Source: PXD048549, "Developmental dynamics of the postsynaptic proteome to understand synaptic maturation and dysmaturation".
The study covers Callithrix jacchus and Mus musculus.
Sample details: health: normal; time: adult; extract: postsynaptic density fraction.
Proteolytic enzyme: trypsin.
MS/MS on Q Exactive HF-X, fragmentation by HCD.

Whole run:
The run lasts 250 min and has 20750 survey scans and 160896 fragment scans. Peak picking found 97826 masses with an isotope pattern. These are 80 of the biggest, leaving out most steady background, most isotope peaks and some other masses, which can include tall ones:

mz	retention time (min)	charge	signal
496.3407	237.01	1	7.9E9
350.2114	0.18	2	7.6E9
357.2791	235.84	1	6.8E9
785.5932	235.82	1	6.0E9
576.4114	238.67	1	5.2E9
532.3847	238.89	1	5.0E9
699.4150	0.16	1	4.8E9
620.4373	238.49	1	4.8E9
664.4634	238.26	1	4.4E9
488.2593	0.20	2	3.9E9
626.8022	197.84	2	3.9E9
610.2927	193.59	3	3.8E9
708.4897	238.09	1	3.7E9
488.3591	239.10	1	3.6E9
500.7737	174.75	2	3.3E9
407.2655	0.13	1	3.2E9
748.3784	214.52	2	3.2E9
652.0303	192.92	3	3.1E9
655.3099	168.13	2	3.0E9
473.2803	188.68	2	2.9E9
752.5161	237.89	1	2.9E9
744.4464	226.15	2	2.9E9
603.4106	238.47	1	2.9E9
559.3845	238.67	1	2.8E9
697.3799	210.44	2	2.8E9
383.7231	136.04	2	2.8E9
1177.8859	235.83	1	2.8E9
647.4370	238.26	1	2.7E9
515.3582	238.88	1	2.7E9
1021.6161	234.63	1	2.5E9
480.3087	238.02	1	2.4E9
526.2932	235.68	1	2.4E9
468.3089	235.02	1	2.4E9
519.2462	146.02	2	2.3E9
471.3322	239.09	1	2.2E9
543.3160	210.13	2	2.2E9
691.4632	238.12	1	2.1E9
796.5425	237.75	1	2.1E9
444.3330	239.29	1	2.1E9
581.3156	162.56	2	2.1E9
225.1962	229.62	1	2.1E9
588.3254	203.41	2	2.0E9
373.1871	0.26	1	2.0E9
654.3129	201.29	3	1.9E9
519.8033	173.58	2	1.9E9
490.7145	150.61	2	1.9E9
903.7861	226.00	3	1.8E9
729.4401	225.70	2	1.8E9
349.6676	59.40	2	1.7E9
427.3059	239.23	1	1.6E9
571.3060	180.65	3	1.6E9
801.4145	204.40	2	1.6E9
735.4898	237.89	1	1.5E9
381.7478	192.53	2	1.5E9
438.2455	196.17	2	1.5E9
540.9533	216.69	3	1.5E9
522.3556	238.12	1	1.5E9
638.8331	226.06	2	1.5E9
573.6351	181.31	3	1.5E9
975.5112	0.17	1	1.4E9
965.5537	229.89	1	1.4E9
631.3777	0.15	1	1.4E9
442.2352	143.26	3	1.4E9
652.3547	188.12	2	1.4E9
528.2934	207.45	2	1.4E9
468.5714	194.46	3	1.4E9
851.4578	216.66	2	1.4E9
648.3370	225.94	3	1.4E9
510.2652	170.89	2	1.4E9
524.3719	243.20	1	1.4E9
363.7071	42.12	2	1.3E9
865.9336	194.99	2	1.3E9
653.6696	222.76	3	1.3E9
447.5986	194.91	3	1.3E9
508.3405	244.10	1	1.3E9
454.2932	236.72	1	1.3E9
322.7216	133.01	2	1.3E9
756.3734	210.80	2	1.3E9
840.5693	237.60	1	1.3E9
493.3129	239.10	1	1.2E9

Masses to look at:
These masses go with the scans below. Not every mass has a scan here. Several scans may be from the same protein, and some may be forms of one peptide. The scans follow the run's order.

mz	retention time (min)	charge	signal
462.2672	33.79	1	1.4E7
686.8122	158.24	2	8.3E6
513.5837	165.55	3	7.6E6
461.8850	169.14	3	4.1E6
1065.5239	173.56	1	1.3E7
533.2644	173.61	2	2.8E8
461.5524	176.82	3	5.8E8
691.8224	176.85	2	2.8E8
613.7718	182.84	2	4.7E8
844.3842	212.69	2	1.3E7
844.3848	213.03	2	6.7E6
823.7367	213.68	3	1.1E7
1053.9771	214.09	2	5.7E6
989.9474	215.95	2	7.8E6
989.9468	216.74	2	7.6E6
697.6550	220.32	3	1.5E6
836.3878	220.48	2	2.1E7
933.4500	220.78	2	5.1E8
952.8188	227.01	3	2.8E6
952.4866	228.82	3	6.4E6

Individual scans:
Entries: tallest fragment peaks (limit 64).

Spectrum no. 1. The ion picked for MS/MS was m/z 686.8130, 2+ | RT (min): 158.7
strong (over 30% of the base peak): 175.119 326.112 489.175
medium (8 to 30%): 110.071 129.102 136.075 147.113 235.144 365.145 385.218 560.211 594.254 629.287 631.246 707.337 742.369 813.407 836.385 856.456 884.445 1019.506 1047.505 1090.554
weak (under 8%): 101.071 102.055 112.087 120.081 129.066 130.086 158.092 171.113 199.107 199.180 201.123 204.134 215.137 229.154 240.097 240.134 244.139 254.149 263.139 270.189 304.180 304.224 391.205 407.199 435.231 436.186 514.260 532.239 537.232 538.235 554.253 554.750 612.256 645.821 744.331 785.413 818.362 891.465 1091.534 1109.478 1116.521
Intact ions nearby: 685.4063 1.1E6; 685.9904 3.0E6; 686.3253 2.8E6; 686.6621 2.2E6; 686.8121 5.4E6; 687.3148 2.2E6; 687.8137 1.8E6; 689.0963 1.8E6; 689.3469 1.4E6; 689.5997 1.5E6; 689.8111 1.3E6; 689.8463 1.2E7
Fragment annotation: 175.119 y1 +R | 326.112 y2 +C(triox) | 489.175 y3 +Y | 560.211 y4 +A | 631.246 y5 +A | 744.331 y6 +L | 270.189 b2 +RL | 385.218 b3 +D | 514.260 b4 +E | 629.287 b5 +D | 742.369 b6 +L | 813.407 b7 +A | 884.445 b8 +A | 1047.505 b9 +Y | 158.092 y1-NH3 | 612.256 b5-NH3 | 785.413 a7 | 1019.506 a9 | 102.055 Imm-E | 112.087 Imm-R-NH3 | 136.075 Imm-Y
Best candidate: RLDEDLAAYC(triox)R
Confidence in the match: strong

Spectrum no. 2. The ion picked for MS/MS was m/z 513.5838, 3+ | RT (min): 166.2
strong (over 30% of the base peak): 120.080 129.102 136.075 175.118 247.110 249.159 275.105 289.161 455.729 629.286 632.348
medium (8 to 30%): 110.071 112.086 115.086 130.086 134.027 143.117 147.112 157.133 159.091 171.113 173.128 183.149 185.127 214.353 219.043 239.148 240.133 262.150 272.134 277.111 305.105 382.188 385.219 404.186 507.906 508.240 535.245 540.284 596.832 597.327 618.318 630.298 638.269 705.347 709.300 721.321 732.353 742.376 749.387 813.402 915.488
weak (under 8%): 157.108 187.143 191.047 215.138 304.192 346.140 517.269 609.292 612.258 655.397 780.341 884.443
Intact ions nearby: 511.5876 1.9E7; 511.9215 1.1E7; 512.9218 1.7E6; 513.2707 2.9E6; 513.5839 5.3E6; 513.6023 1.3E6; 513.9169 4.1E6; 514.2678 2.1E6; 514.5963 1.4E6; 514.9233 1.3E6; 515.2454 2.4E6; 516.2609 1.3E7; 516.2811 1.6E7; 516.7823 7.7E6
Against scan 1, this peptide measures about 166.12 Da heavier. Recurring here: that scan's b3, b5, b6, b7, b8 and y1.
Fragment annotation: 175.118 y1 +R | 455.729 y7^2 | 385.219 b3 +RLD | 629.286 b5 +ED | 742.376 b6 +L | 813.402 b7 +A | 884.443 b8 +A | 157.108 y1-H2O | 638.269 y4-NH3 | 709.300 y5-NH3 | 780.341 y6-NH3 | 612.258 b5-NH3 | 507.906 parent-NH3^3 | 112.086 Imm-R-NH3 | 136.075 Imm-Y | 508.240 parent-NH3^3 isotope
Best candidate: RLDEDLAAYC(cm)RR
Confidence in the match: very strong

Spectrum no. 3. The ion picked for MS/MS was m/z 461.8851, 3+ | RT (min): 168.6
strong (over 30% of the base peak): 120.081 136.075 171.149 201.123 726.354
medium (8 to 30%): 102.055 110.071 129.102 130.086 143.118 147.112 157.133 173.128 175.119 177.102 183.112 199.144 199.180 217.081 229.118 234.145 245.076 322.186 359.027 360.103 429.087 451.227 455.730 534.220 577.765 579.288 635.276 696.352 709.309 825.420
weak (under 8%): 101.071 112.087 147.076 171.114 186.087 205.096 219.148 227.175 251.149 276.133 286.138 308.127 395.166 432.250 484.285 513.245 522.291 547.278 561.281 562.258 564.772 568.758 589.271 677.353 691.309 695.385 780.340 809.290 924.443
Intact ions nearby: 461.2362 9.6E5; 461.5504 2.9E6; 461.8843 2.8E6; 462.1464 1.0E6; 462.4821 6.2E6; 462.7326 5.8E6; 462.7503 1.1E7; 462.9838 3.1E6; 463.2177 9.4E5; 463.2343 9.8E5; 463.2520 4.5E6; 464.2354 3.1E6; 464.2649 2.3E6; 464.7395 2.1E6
Fragment annotation: 175.119 y1 +R | 455.730 y7^2 | 513.245 y8^2 +D | 577.765 y9^2 +E | 635.276 y10^2 +D | 229.118 b2 +LD | 709.309 y5-NH3 | 780.340 y6-NH3 | 568.758 y9-H2O^2 | 201.123 a2 | 360.103 internal DED | 102.055 Imm-E | 112.087 Imm-R-NH3 | 136.075 Imm-Y
Best candidate: LDEDLAAYC(cm)RR at M+1
Confidence in the match: very strong

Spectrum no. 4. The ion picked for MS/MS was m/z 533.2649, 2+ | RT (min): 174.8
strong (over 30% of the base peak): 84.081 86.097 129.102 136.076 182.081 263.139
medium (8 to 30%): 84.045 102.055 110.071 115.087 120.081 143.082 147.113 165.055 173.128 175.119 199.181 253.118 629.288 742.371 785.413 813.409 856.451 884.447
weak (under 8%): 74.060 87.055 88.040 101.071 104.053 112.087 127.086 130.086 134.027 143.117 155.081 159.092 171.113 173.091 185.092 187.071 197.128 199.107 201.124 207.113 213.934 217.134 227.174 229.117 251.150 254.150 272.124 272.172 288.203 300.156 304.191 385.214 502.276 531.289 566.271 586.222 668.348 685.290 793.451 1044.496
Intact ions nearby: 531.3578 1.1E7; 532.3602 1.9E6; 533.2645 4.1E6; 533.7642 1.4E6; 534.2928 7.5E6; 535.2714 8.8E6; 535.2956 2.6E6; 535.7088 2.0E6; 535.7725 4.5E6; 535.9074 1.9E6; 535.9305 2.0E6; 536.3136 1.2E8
Against scan 2, the neutral mass is about 473.21 Da lighter. Shared peaks include that scan's b5, b6, b7 and b8.
Fragment annotation: 182.081 y1 +Y | 253.118 y2 +A | 629.288 b5 | 742.371 b6 +L | 813.409 b7 +A | 884.447 b8 +A | 785.413 a7 | 856.451 a8 | 115.087 internal AA-CO | 143.082 internal AA | 201.124 internal LD-CO | 229.117 internal LD | 300.156 internal DLA | 84.045 Imm-E-H2O | 86.097 Imm-L/I | 88.040 Imm-D | 102.055 Imm-E | 112.087 Imm-R-NH3 | 136.076 Imm-Y
Best candidate: RLDEDLAAY
Confidence in the match: very strong

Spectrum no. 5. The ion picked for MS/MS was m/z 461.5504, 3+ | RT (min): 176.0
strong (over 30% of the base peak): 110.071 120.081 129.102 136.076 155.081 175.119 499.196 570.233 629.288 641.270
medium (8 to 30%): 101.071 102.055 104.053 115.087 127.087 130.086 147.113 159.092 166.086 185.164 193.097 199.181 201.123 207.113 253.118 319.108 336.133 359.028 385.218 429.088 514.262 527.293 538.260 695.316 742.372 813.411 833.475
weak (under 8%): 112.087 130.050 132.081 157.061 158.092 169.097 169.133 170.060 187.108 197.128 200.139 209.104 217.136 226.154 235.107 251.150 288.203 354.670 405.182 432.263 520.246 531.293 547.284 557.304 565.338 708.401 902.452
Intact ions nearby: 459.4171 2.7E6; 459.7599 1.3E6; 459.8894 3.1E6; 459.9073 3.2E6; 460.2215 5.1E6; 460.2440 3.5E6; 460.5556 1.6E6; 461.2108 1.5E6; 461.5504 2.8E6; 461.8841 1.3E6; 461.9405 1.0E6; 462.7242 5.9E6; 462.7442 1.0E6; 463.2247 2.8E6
Compared with scan 1, this peptide measures about 10.02 Da heavier. Recurring here: that scan's b3, b4, b5, b6, b7 and y1. Moved by the same mass: scan 1's y2 to 336.133, y3 to 499.196, y4 to 570.233, y5 to 641.270.
Fragment annotation: 175.119 y1 +R | 336.133 y2 +C(cm) | 499.196 y3 +Y | 570.233 y4 +A | 641.270 y5 +A | 385.218 b3 +RLD | 514.262 b4 +E | 629.288 b5 +D | 742.372 b6 +L | 813.411 b7 +A | 158.092 y1-NH3 | 319.108 y2-NH3 | 127.087 b2-NH3^2 | 207.113 internal AY-CO | 235.107 internal AY | 102.055 Imm-E | 112.087 Imm-R-NH3 | 136.076 Imm-Y
Best candidate: RLDEDLAAYC(cm)R
Confidence in the match: very strong

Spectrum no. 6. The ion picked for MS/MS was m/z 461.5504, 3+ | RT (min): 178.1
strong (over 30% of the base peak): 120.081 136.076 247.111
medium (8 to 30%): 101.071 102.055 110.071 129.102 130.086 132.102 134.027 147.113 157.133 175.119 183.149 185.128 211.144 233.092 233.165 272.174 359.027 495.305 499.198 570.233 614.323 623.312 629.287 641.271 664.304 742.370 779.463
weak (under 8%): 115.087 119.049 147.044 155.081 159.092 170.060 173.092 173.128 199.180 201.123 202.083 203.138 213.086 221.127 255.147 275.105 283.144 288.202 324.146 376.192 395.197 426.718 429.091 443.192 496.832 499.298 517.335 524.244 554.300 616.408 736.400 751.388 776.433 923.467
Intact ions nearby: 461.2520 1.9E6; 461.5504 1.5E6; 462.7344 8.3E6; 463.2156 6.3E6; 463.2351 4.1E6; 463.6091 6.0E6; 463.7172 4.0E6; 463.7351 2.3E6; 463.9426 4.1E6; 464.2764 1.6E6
Same precursor as scan 5, but 2 min later. The peaks in common include scan 5's b5, b6, y1, y3, y4 and y5.
Fragment annotation: 175.119 y1 +R | 499.198 y3 +YC(cm) | 570.233 y4 +A | 641.271 y5 +A | 629.287 b5 | 742.370 b6 +L | 102.055 Imm-E | 136.076 Imm-Y
Best candidate: RLDEDLAAYC(cm)R
Confidence in the match: very strong

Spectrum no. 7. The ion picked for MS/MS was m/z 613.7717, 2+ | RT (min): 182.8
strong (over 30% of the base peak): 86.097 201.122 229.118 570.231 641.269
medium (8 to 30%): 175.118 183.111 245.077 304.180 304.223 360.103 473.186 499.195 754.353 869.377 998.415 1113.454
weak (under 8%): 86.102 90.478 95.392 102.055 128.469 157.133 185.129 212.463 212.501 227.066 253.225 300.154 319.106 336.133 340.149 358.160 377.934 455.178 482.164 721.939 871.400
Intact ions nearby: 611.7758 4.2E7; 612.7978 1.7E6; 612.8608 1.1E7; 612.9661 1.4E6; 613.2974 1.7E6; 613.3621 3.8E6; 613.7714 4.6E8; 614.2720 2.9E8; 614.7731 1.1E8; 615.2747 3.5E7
Compared with scan 5, the neutral mass is about 156.10 Da lighter. Recurring here: that scan's y1, y2, y3, y4 and y5. Moved by the same mass: that scan's b3 to 229.118 (b2 here), b4 to 358.160 (b3 here), b5 to 473.186 (b4 here).
Fragment annotation: 175.118 y1 +R | 336.133 y2 +C(cm) | 499.195 y3 +Y | 570.231 y4 +A | 641.269 y5 +A | 754.353 y6 +L | 869.377 y7 +D | 998.415 y8 +E | 1113.454 y9 +D | 229.118 b2 +LD | 358.160 b3 +E | 473.186 b4 +D | 319.106 y2-NH3 | 482.164 y3-NH3 | 340.149 b3-H2O | 455.178 b4-H2O | 201.122 a2 | 157.133 internal LA-CO | 185.129 internal LA | 227.066 internal DE-H2O | 245.077 internal DE | 300.154 internal DLA | 360.103 internal DED | 86.097 Imm-L/I | 102.055 Imm-E
Best candidate: LDEDLAAYC(cm)R
Confidence in the match: very strong

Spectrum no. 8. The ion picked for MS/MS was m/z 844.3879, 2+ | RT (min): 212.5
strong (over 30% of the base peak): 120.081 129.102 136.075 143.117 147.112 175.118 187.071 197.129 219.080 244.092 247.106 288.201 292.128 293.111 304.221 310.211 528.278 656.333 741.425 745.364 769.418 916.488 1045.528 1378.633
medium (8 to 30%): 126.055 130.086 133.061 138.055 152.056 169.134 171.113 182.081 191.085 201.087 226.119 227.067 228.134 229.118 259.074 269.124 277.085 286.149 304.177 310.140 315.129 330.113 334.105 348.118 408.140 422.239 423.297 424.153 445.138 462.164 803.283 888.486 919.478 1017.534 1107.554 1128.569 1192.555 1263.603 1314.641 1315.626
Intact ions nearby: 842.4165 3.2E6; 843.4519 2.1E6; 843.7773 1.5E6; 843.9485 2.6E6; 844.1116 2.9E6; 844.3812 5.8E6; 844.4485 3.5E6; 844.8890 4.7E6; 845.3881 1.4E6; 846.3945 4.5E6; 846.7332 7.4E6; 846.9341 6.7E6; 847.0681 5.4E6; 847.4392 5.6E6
Fragment annotation: 182.081 y1 +Y | 310.140 y2 +Q | 286.149 b2 +ER | 528.278 b4 +LE | 656.333 b5 +Q | 769.418 b6 +L | 916.488 b7 +F | 1045.528 b8 +E | 1192.555 b9 +M(ox) | 1263.603 b10 +A | 1378.633 b11 +D | 292.128 y2-H2O | 293.111 y2-NH3 | 408.140 y3-NH3 | 269.124 b2-NH3 | 1128.569 b9-CH4SO | 741.425 a6 | 1017.534 a8 | 315.129 internal ADQ | 334.105 internal M(ox)AD | 424.153 internal FEM(ox) | 462.164 internal M(ox)ADQ | 120.081 Imm-F | 136.075 Imm-Y
Best candidate: ERLEQLFEM(ox)ADQY
Confidence in the match: very strong

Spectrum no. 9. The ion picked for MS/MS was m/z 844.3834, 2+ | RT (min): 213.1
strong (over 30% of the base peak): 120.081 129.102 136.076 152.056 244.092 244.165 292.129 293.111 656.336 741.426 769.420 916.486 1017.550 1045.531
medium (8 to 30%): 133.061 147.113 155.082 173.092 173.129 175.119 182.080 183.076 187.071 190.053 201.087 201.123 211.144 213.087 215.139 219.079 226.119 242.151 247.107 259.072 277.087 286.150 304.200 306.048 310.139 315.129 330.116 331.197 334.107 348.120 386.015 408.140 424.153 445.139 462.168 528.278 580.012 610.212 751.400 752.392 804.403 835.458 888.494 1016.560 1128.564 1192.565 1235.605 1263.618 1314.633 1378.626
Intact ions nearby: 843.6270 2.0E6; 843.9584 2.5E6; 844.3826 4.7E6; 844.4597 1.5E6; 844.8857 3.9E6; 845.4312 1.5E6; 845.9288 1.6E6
Same precursor as scan 8. Shared peaks include that scan's b5, b6, b7, b8, b9, b11, y1 and y2.
Fragment annotation: 182.080 y1 +Y | 310.139 y2 +Q | 286.150 b2 +ER | 528.278 b4 +LE | 656.336 b5 +Q | 769.420 b6 +L | 916.486 b7 +F | 1045.531 b8 +E | 1192.565 b9 +M(ox) | 1378.626 b11 +AD | 292.129 y2-H2O | 293.111 y2-NH3 | 408.140 y3-NH3 | 752.392 b6-NH3 | 1128.564 b9-CH4SO | 1314.633 b11-CH4SO | 741.426 a6 | 888.494 a7 | 315.129 internal ADQ | 334.107 internal M(ox)AD | 348.120 internal EM(ox)A | 424.153 internal FEM(ox) | 120.081 Imm-F | 136.076 Imm-Y
Best candidate: ERLEQLFEM(ox)ADQY
Confidence in the match: very strong

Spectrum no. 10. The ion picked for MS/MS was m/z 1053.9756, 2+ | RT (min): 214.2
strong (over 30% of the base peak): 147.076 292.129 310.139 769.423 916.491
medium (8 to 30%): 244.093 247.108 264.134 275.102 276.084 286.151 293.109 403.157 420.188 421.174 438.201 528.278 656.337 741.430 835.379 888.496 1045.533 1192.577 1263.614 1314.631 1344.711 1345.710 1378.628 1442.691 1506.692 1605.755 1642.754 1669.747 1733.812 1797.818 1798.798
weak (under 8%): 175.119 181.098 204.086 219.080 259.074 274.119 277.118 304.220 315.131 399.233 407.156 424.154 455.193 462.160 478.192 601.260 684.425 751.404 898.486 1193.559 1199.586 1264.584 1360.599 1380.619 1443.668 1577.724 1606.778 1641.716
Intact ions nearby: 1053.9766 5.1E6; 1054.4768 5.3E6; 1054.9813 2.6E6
Against scan 8, the neutral mass is about 419.18 Da heavier. The peaks in common include that scan's b4, b5, b6, b7, b8, b9, b10 and b11. Moved by the same mass: scan 8's y1 to 601.260 (y4 here).
Fragment annotation: 147.076 y1 +Q | 310.139 y2 +Y | 438.201 y3 +Q | 601.260 y4 +Y | 286.151 b2 +ER | 399.233 b3 +L | 528.278 b4 +E | 656.337 b5 +Q | 769.423 b6 +L | 916.491 b7 +F | 1045.533 b8 +E | 1192.577 b9 +M(ox) | 1263.614 b10 +A | 1378.628 b11 +D | 1506.692 b12 +Q | 1669.747 b13 +Y | 835.379 b13^2 | 1797.818 b14 +Q | 292.129 y2-H2O | 293.109 y2-NH3 | 420.188 y3-H2O | 421.174 y3-NH3 | 751.404 b6-H2O | 898.486 b7-H2O | 1314.631 b11-CH4SO | 1360.599 b11-H2O | 1442.691 b12-CH4SO | 1605.755 b13-CH4SO | 1733.812 b14-CH4SO | 741.430 a6 | 888.496 a7 | 219.080 internal M(ox)A | 244.093 internal DQ | 277.118 internal FE | 315.131 internal ADQ | 407.156 internal DQY | 424.154 internal FEM(ox) | 455.193 internal YQY | 478.192 internal ADQY
Best candidate: ERLEQLFEM(ox)ADQYQYQ
Confidence in the match: very strong

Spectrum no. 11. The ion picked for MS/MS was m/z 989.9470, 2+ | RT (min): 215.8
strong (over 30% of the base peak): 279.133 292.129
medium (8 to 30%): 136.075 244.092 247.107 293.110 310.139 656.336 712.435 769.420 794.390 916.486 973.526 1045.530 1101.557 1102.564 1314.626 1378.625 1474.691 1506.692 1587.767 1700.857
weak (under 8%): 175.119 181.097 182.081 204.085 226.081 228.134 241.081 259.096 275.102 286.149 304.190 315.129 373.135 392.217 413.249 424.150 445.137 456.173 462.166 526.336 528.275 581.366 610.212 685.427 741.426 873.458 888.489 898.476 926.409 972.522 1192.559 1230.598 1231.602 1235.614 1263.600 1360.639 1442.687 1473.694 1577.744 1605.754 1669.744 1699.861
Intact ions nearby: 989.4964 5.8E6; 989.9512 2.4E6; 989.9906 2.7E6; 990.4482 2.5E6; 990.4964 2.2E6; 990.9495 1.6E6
Against scan 10, this peptide measures about 128.06 Da lighter. The peaks in common include scan 10's b6, b7, b8, b9, b10, b11, b12 and b13. Moved by the same mass: that scan's y2 to 182.081 (y1 here), y3 to 310.139 (y2 here).
Fragment annotation: 182.081 y1 +Y | 310.139 y2 +Q | 286.149 b2 +ER | 528.275 b4 +LE | 656.336 b5 +Q | 769.420 b6 +L | 916.486 b7 +F | 1045.530 b8 +E | 1192.559 b9 +M(ox) | 1263.600 b10 +A | 1378.625 b11 +D | 1506.692 b12 +Q | 1669.744 b13 +Y | 292.129 y2-H2O | 293.110 y2-NH3 | 456.173 y3-NH3 | 898.476 b7-H2O | 1314.626 b11-CH4SO | 1442.687 b12-CH4SO | 1605.754 b13-CH4SO | 741.426 a6 | 888.489 a7 | 315.129 internal ADQ | 424.150 internal FEM(ox) | 462.166 internal M(ox)ADQ | 136.075 Imm-Y
Best candidate: ERLEQLFEM(ox)ADQYQY
Confidence in the match: very strong

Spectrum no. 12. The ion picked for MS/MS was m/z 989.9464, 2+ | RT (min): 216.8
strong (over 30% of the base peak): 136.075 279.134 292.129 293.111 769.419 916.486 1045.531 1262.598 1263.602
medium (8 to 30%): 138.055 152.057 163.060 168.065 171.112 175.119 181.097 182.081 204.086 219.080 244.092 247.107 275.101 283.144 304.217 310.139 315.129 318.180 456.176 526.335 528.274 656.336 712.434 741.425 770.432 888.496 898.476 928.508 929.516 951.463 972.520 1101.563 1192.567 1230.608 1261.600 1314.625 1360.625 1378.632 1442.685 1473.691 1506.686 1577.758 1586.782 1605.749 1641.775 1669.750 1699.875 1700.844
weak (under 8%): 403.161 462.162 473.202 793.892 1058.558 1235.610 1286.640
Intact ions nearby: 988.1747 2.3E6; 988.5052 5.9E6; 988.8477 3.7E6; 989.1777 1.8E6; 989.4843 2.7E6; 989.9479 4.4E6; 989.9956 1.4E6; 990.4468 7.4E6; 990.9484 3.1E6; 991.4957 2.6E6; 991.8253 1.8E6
Same precursor as scan 11. The peaks in common include that scan's b8, b9, b10, b11, b12, b13, y1 and y2.
Fragment annotation: 182.081 y1 +Y | 310.139 y2 +Q | 473.202 y3 +Y | 528.274 b4 | 656.336 b5 +Q | 769.419 b6 +L | 916.486 b7 +F | 1045.531 b8 +E | 1192.567 b9 +M(ox) | 1263.602 b10 +A | 1378.632 b11 +D | 1506.686 b12 +Q | 1669.750 b13 +Y | 292.129 y2-H2O | 293.111 y2-NH3 | 456.176 y3-NH3 | 898.476 b7-H2O | 1314.625 b11-CH4SO | 1360.625 b11-H2O | 1442.685 b12-CH4SO | 1605.749 b13-CH4SO | 741.425 a6 | 888.496 a7 | 1235.610 a10 | 315.129 internal ADQ | 462.162 internal M(ox)ADQ | 136.075 Imm-Y
Best candidate: ERLEQLFEM(ox)ADQYQY
Confidence in the match: very strong

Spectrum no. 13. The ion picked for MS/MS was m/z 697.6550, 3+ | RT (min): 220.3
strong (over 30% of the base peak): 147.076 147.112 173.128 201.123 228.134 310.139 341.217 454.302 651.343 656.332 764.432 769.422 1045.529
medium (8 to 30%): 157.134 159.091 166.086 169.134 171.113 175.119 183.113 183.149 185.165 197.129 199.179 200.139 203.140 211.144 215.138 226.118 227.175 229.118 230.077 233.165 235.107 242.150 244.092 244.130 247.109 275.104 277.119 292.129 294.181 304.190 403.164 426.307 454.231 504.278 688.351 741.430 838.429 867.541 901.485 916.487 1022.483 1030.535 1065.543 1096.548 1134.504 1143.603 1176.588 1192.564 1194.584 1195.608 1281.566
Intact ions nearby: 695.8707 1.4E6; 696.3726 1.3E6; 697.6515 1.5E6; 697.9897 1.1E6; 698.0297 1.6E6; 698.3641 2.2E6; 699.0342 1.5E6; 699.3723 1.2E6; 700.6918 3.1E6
Compared with scan 10, the neutral mass is about 15.99 Da lighter. Recurring here: scan 10's b5, b6, b7, b8, y1 and y2.
Fragment annotation: 147.076 y1 +Q | 310.139 y2 +Y | 656.332 b5 | 769.422 b6 +L | 916.487 b7 +F | 1045.529 b8 +E | 292.129 y2-H2O | 741.430 a6
Best candidate: ERLEQLFEMADQYQYQ
Confidence in the match: strong

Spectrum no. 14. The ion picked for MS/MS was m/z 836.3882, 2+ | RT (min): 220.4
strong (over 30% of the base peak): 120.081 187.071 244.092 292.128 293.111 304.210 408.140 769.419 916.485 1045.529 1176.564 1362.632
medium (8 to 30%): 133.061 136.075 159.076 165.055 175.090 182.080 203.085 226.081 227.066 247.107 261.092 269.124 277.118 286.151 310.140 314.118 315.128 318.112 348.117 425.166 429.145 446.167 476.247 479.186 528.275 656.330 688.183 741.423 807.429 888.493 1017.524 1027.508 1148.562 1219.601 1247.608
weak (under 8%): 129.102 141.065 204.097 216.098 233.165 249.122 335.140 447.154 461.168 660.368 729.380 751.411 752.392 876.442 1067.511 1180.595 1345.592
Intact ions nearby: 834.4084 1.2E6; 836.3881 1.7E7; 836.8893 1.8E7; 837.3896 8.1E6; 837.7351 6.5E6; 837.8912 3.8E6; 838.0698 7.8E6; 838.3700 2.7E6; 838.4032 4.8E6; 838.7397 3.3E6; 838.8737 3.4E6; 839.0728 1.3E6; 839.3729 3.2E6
Against scan 9, this peptide measures about 15.99 Da lighter. The peaks in common include scan 9's b2, b4, b5, b6, b7, b8, y1 and y2. Moved by the same mass: that scan's b9 to 1176.564, b11 to 1362.632.
Fragment annotation: 182.080 y1 +Y | 310.140 y2 +Q | 425.166 y3 +D | 286.151 b2 +ER | 528.275 b4 +LE | 656.330 b5 +Q | 769.419 b6 +L | 916.485 b7 +F | 1045.529 b8 +E | 1176.564 b9 +M | 1247.608 b10 +A | 1362.632 b11 +D | 292.128 y2-H2O | 293.111 y2-NH3 | 408.140 y3-NH3 | 269.124 b2-NH3 | 751.411 b6-H2O | 752.392 b6-NH3 | 1027.508 b8-H2O | 1345.592 b11-NH3 | 741.423 a6 | 888.493 a7 | 159.076 internal AD-CO | 175.090 internal MA-CO | 187.071 internal AD | 203.085 internal MA | 216.098 internal DQ-CO | 244.092 internal DQ | 249.122 internal FE-CO | 261.092 internal EM | 277.118 internal FE | 315.128 internal ADQ | 318.112 internal MAD | 446.167 internal MADQ | 447.154 internal EMAD | 120.081 Imm-F | 136.075 Imm-Y
Best candidate: ERLEQLFEMADQY
Confidence in the match: very strong

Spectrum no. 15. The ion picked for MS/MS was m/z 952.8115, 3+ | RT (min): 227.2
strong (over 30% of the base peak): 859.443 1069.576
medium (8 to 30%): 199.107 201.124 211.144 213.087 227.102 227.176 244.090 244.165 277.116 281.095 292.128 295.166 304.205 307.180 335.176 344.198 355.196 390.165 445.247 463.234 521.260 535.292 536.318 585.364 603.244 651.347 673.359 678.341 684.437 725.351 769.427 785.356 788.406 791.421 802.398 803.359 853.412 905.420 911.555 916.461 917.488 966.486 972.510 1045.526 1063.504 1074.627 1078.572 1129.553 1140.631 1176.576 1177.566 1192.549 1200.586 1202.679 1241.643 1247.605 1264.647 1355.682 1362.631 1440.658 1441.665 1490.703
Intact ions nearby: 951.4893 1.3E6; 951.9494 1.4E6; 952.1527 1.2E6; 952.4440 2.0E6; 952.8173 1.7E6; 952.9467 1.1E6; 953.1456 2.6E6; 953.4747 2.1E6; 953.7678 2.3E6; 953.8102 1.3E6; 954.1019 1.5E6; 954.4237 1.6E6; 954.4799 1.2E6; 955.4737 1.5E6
Fragment annotation: 244.165 y2 +PK | 585.364 y5 +LVE | 684.437 y6 +V | 911.555 y8 +QV | 1074.627 y9 +Y | 1202.679 y10 +Q | 769.427 b6 | 1045.526 b8 +FE | 1176.576 b9 +M | 1247.605 b10 +A | 1362.631 b11 +D | 1490.703 b12 +Q | 355.196 y3-H2O
Best candidate: ERLEQLFEMADQYQYQVVLVEPK at M+1
Confidence in the match: strong

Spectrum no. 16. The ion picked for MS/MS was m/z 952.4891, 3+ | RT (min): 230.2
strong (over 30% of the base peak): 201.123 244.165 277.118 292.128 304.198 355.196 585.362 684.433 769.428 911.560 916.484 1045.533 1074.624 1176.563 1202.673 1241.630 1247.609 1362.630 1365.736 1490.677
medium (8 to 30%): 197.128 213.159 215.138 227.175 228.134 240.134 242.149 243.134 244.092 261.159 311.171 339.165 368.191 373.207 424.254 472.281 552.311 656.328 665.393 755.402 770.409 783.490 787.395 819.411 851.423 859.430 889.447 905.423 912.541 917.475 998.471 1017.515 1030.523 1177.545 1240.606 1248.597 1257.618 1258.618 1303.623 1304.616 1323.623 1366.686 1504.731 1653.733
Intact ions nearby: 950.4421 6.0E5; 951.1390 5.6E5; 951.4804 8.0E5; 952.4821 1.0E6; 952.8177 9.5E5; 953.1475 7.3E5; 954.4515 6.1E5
Compared with scan 13, the neutral mass is about 764.50 Da heavier. The peaks in common include scan 13's b5, b6, b7 and b8. Shifted by that mass: scan 13's y1 to 911.560 (y8 here), y2 to 1074.624 (y9 here).
Fragment annotation: 244.165 y2 +PK | 373.207 y3 +E | 472.281 y4 +V | 585.362 y5 +L | 684.433 y6 +V | 783.490 y7 +V | 911.560 y8 +Q | 1074.624 y9 +Y | 1202.673 y10 +Q | 1365.736 y11 +Y | 656.328 b5 | 769.428 b6 +L | 916.484 b7 +F | 1045.533 b8 +E | 1176.563 b9 +M | 1247.609 b10 +A | 1362.630 b11 +D | 1490.677 b12 +Q | 1653.733 b13 +Y | 355.196 y3-H2O | 213.159 internal VL | 215.138 internal LE-CO | 228.134 internal QV | 242.149 internal QL | 243.134 internal LE | 244.092 internal DQ | 261.159 internal LF | 277.118 internal FE | 292.128 internal QY
Best candidate: ERLEQLFEMADQYQYQVVLVEPK
Confidence in the match: strong

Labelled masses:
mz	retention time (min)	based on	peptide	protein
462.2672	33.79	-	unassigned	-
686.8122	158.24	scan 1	RLDEDLAAYC(triox)R	CNP
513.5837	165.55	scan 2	RLDEDLAAYC(cm)RR	CNP
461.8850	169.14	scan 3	LDEDLAAYC(cm)RR at M+1	CNP
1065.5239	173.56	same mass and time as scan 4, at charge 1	RLDEDLAAY	CNP
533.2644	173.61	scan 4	RLDEDLAAY	CNP
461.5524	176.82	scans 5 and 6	RLDEDLAAYC(cm)R	CNP
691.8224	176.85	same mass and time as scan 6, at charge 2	RLDEDLAAYC(cm)R	CNP
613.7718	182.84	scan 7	LDEDLAAYC(cm)R	CNP
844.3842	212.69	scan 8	ERLEQLFEM(ox)ADQY	CNP
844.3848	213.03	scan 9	ERLEQLFEM(ox)ADQY	CNP
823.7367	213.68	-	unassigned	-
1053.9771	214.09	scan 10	ERLEQLFEM(ox)ADQYQYQ	CNP
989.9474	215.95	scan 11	ERLEQLFEM(ox)ADQYQY	CNP
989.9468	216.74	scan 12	ERLEQLFEM(ox)ADQYQY	CNP
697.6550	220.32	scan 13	ERLEQLFEMADQYQYQ	CNP
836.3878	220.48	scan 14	ERLEQLFEMADQY	CNP
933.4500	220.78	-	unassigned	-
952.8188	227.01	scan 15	ERLEQLFEMADQYQYQVVLVEPK at M+1	CNP
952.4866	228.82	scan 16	ERLEQLFEMADQYQYQVVLVEPK	CNP

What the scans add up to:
- Scans 1, 2, 3, 4, 5, 6, 7, 8, 9, 10, 11, 12, 13, 14, 15 and 16: 9 peptides of 2',3'-cyclic-nucleotide 3'-phosphodiesterase (CNP, A0A8I3X301). These scans cover residues 184-195 and 211-233 of its 503 residues.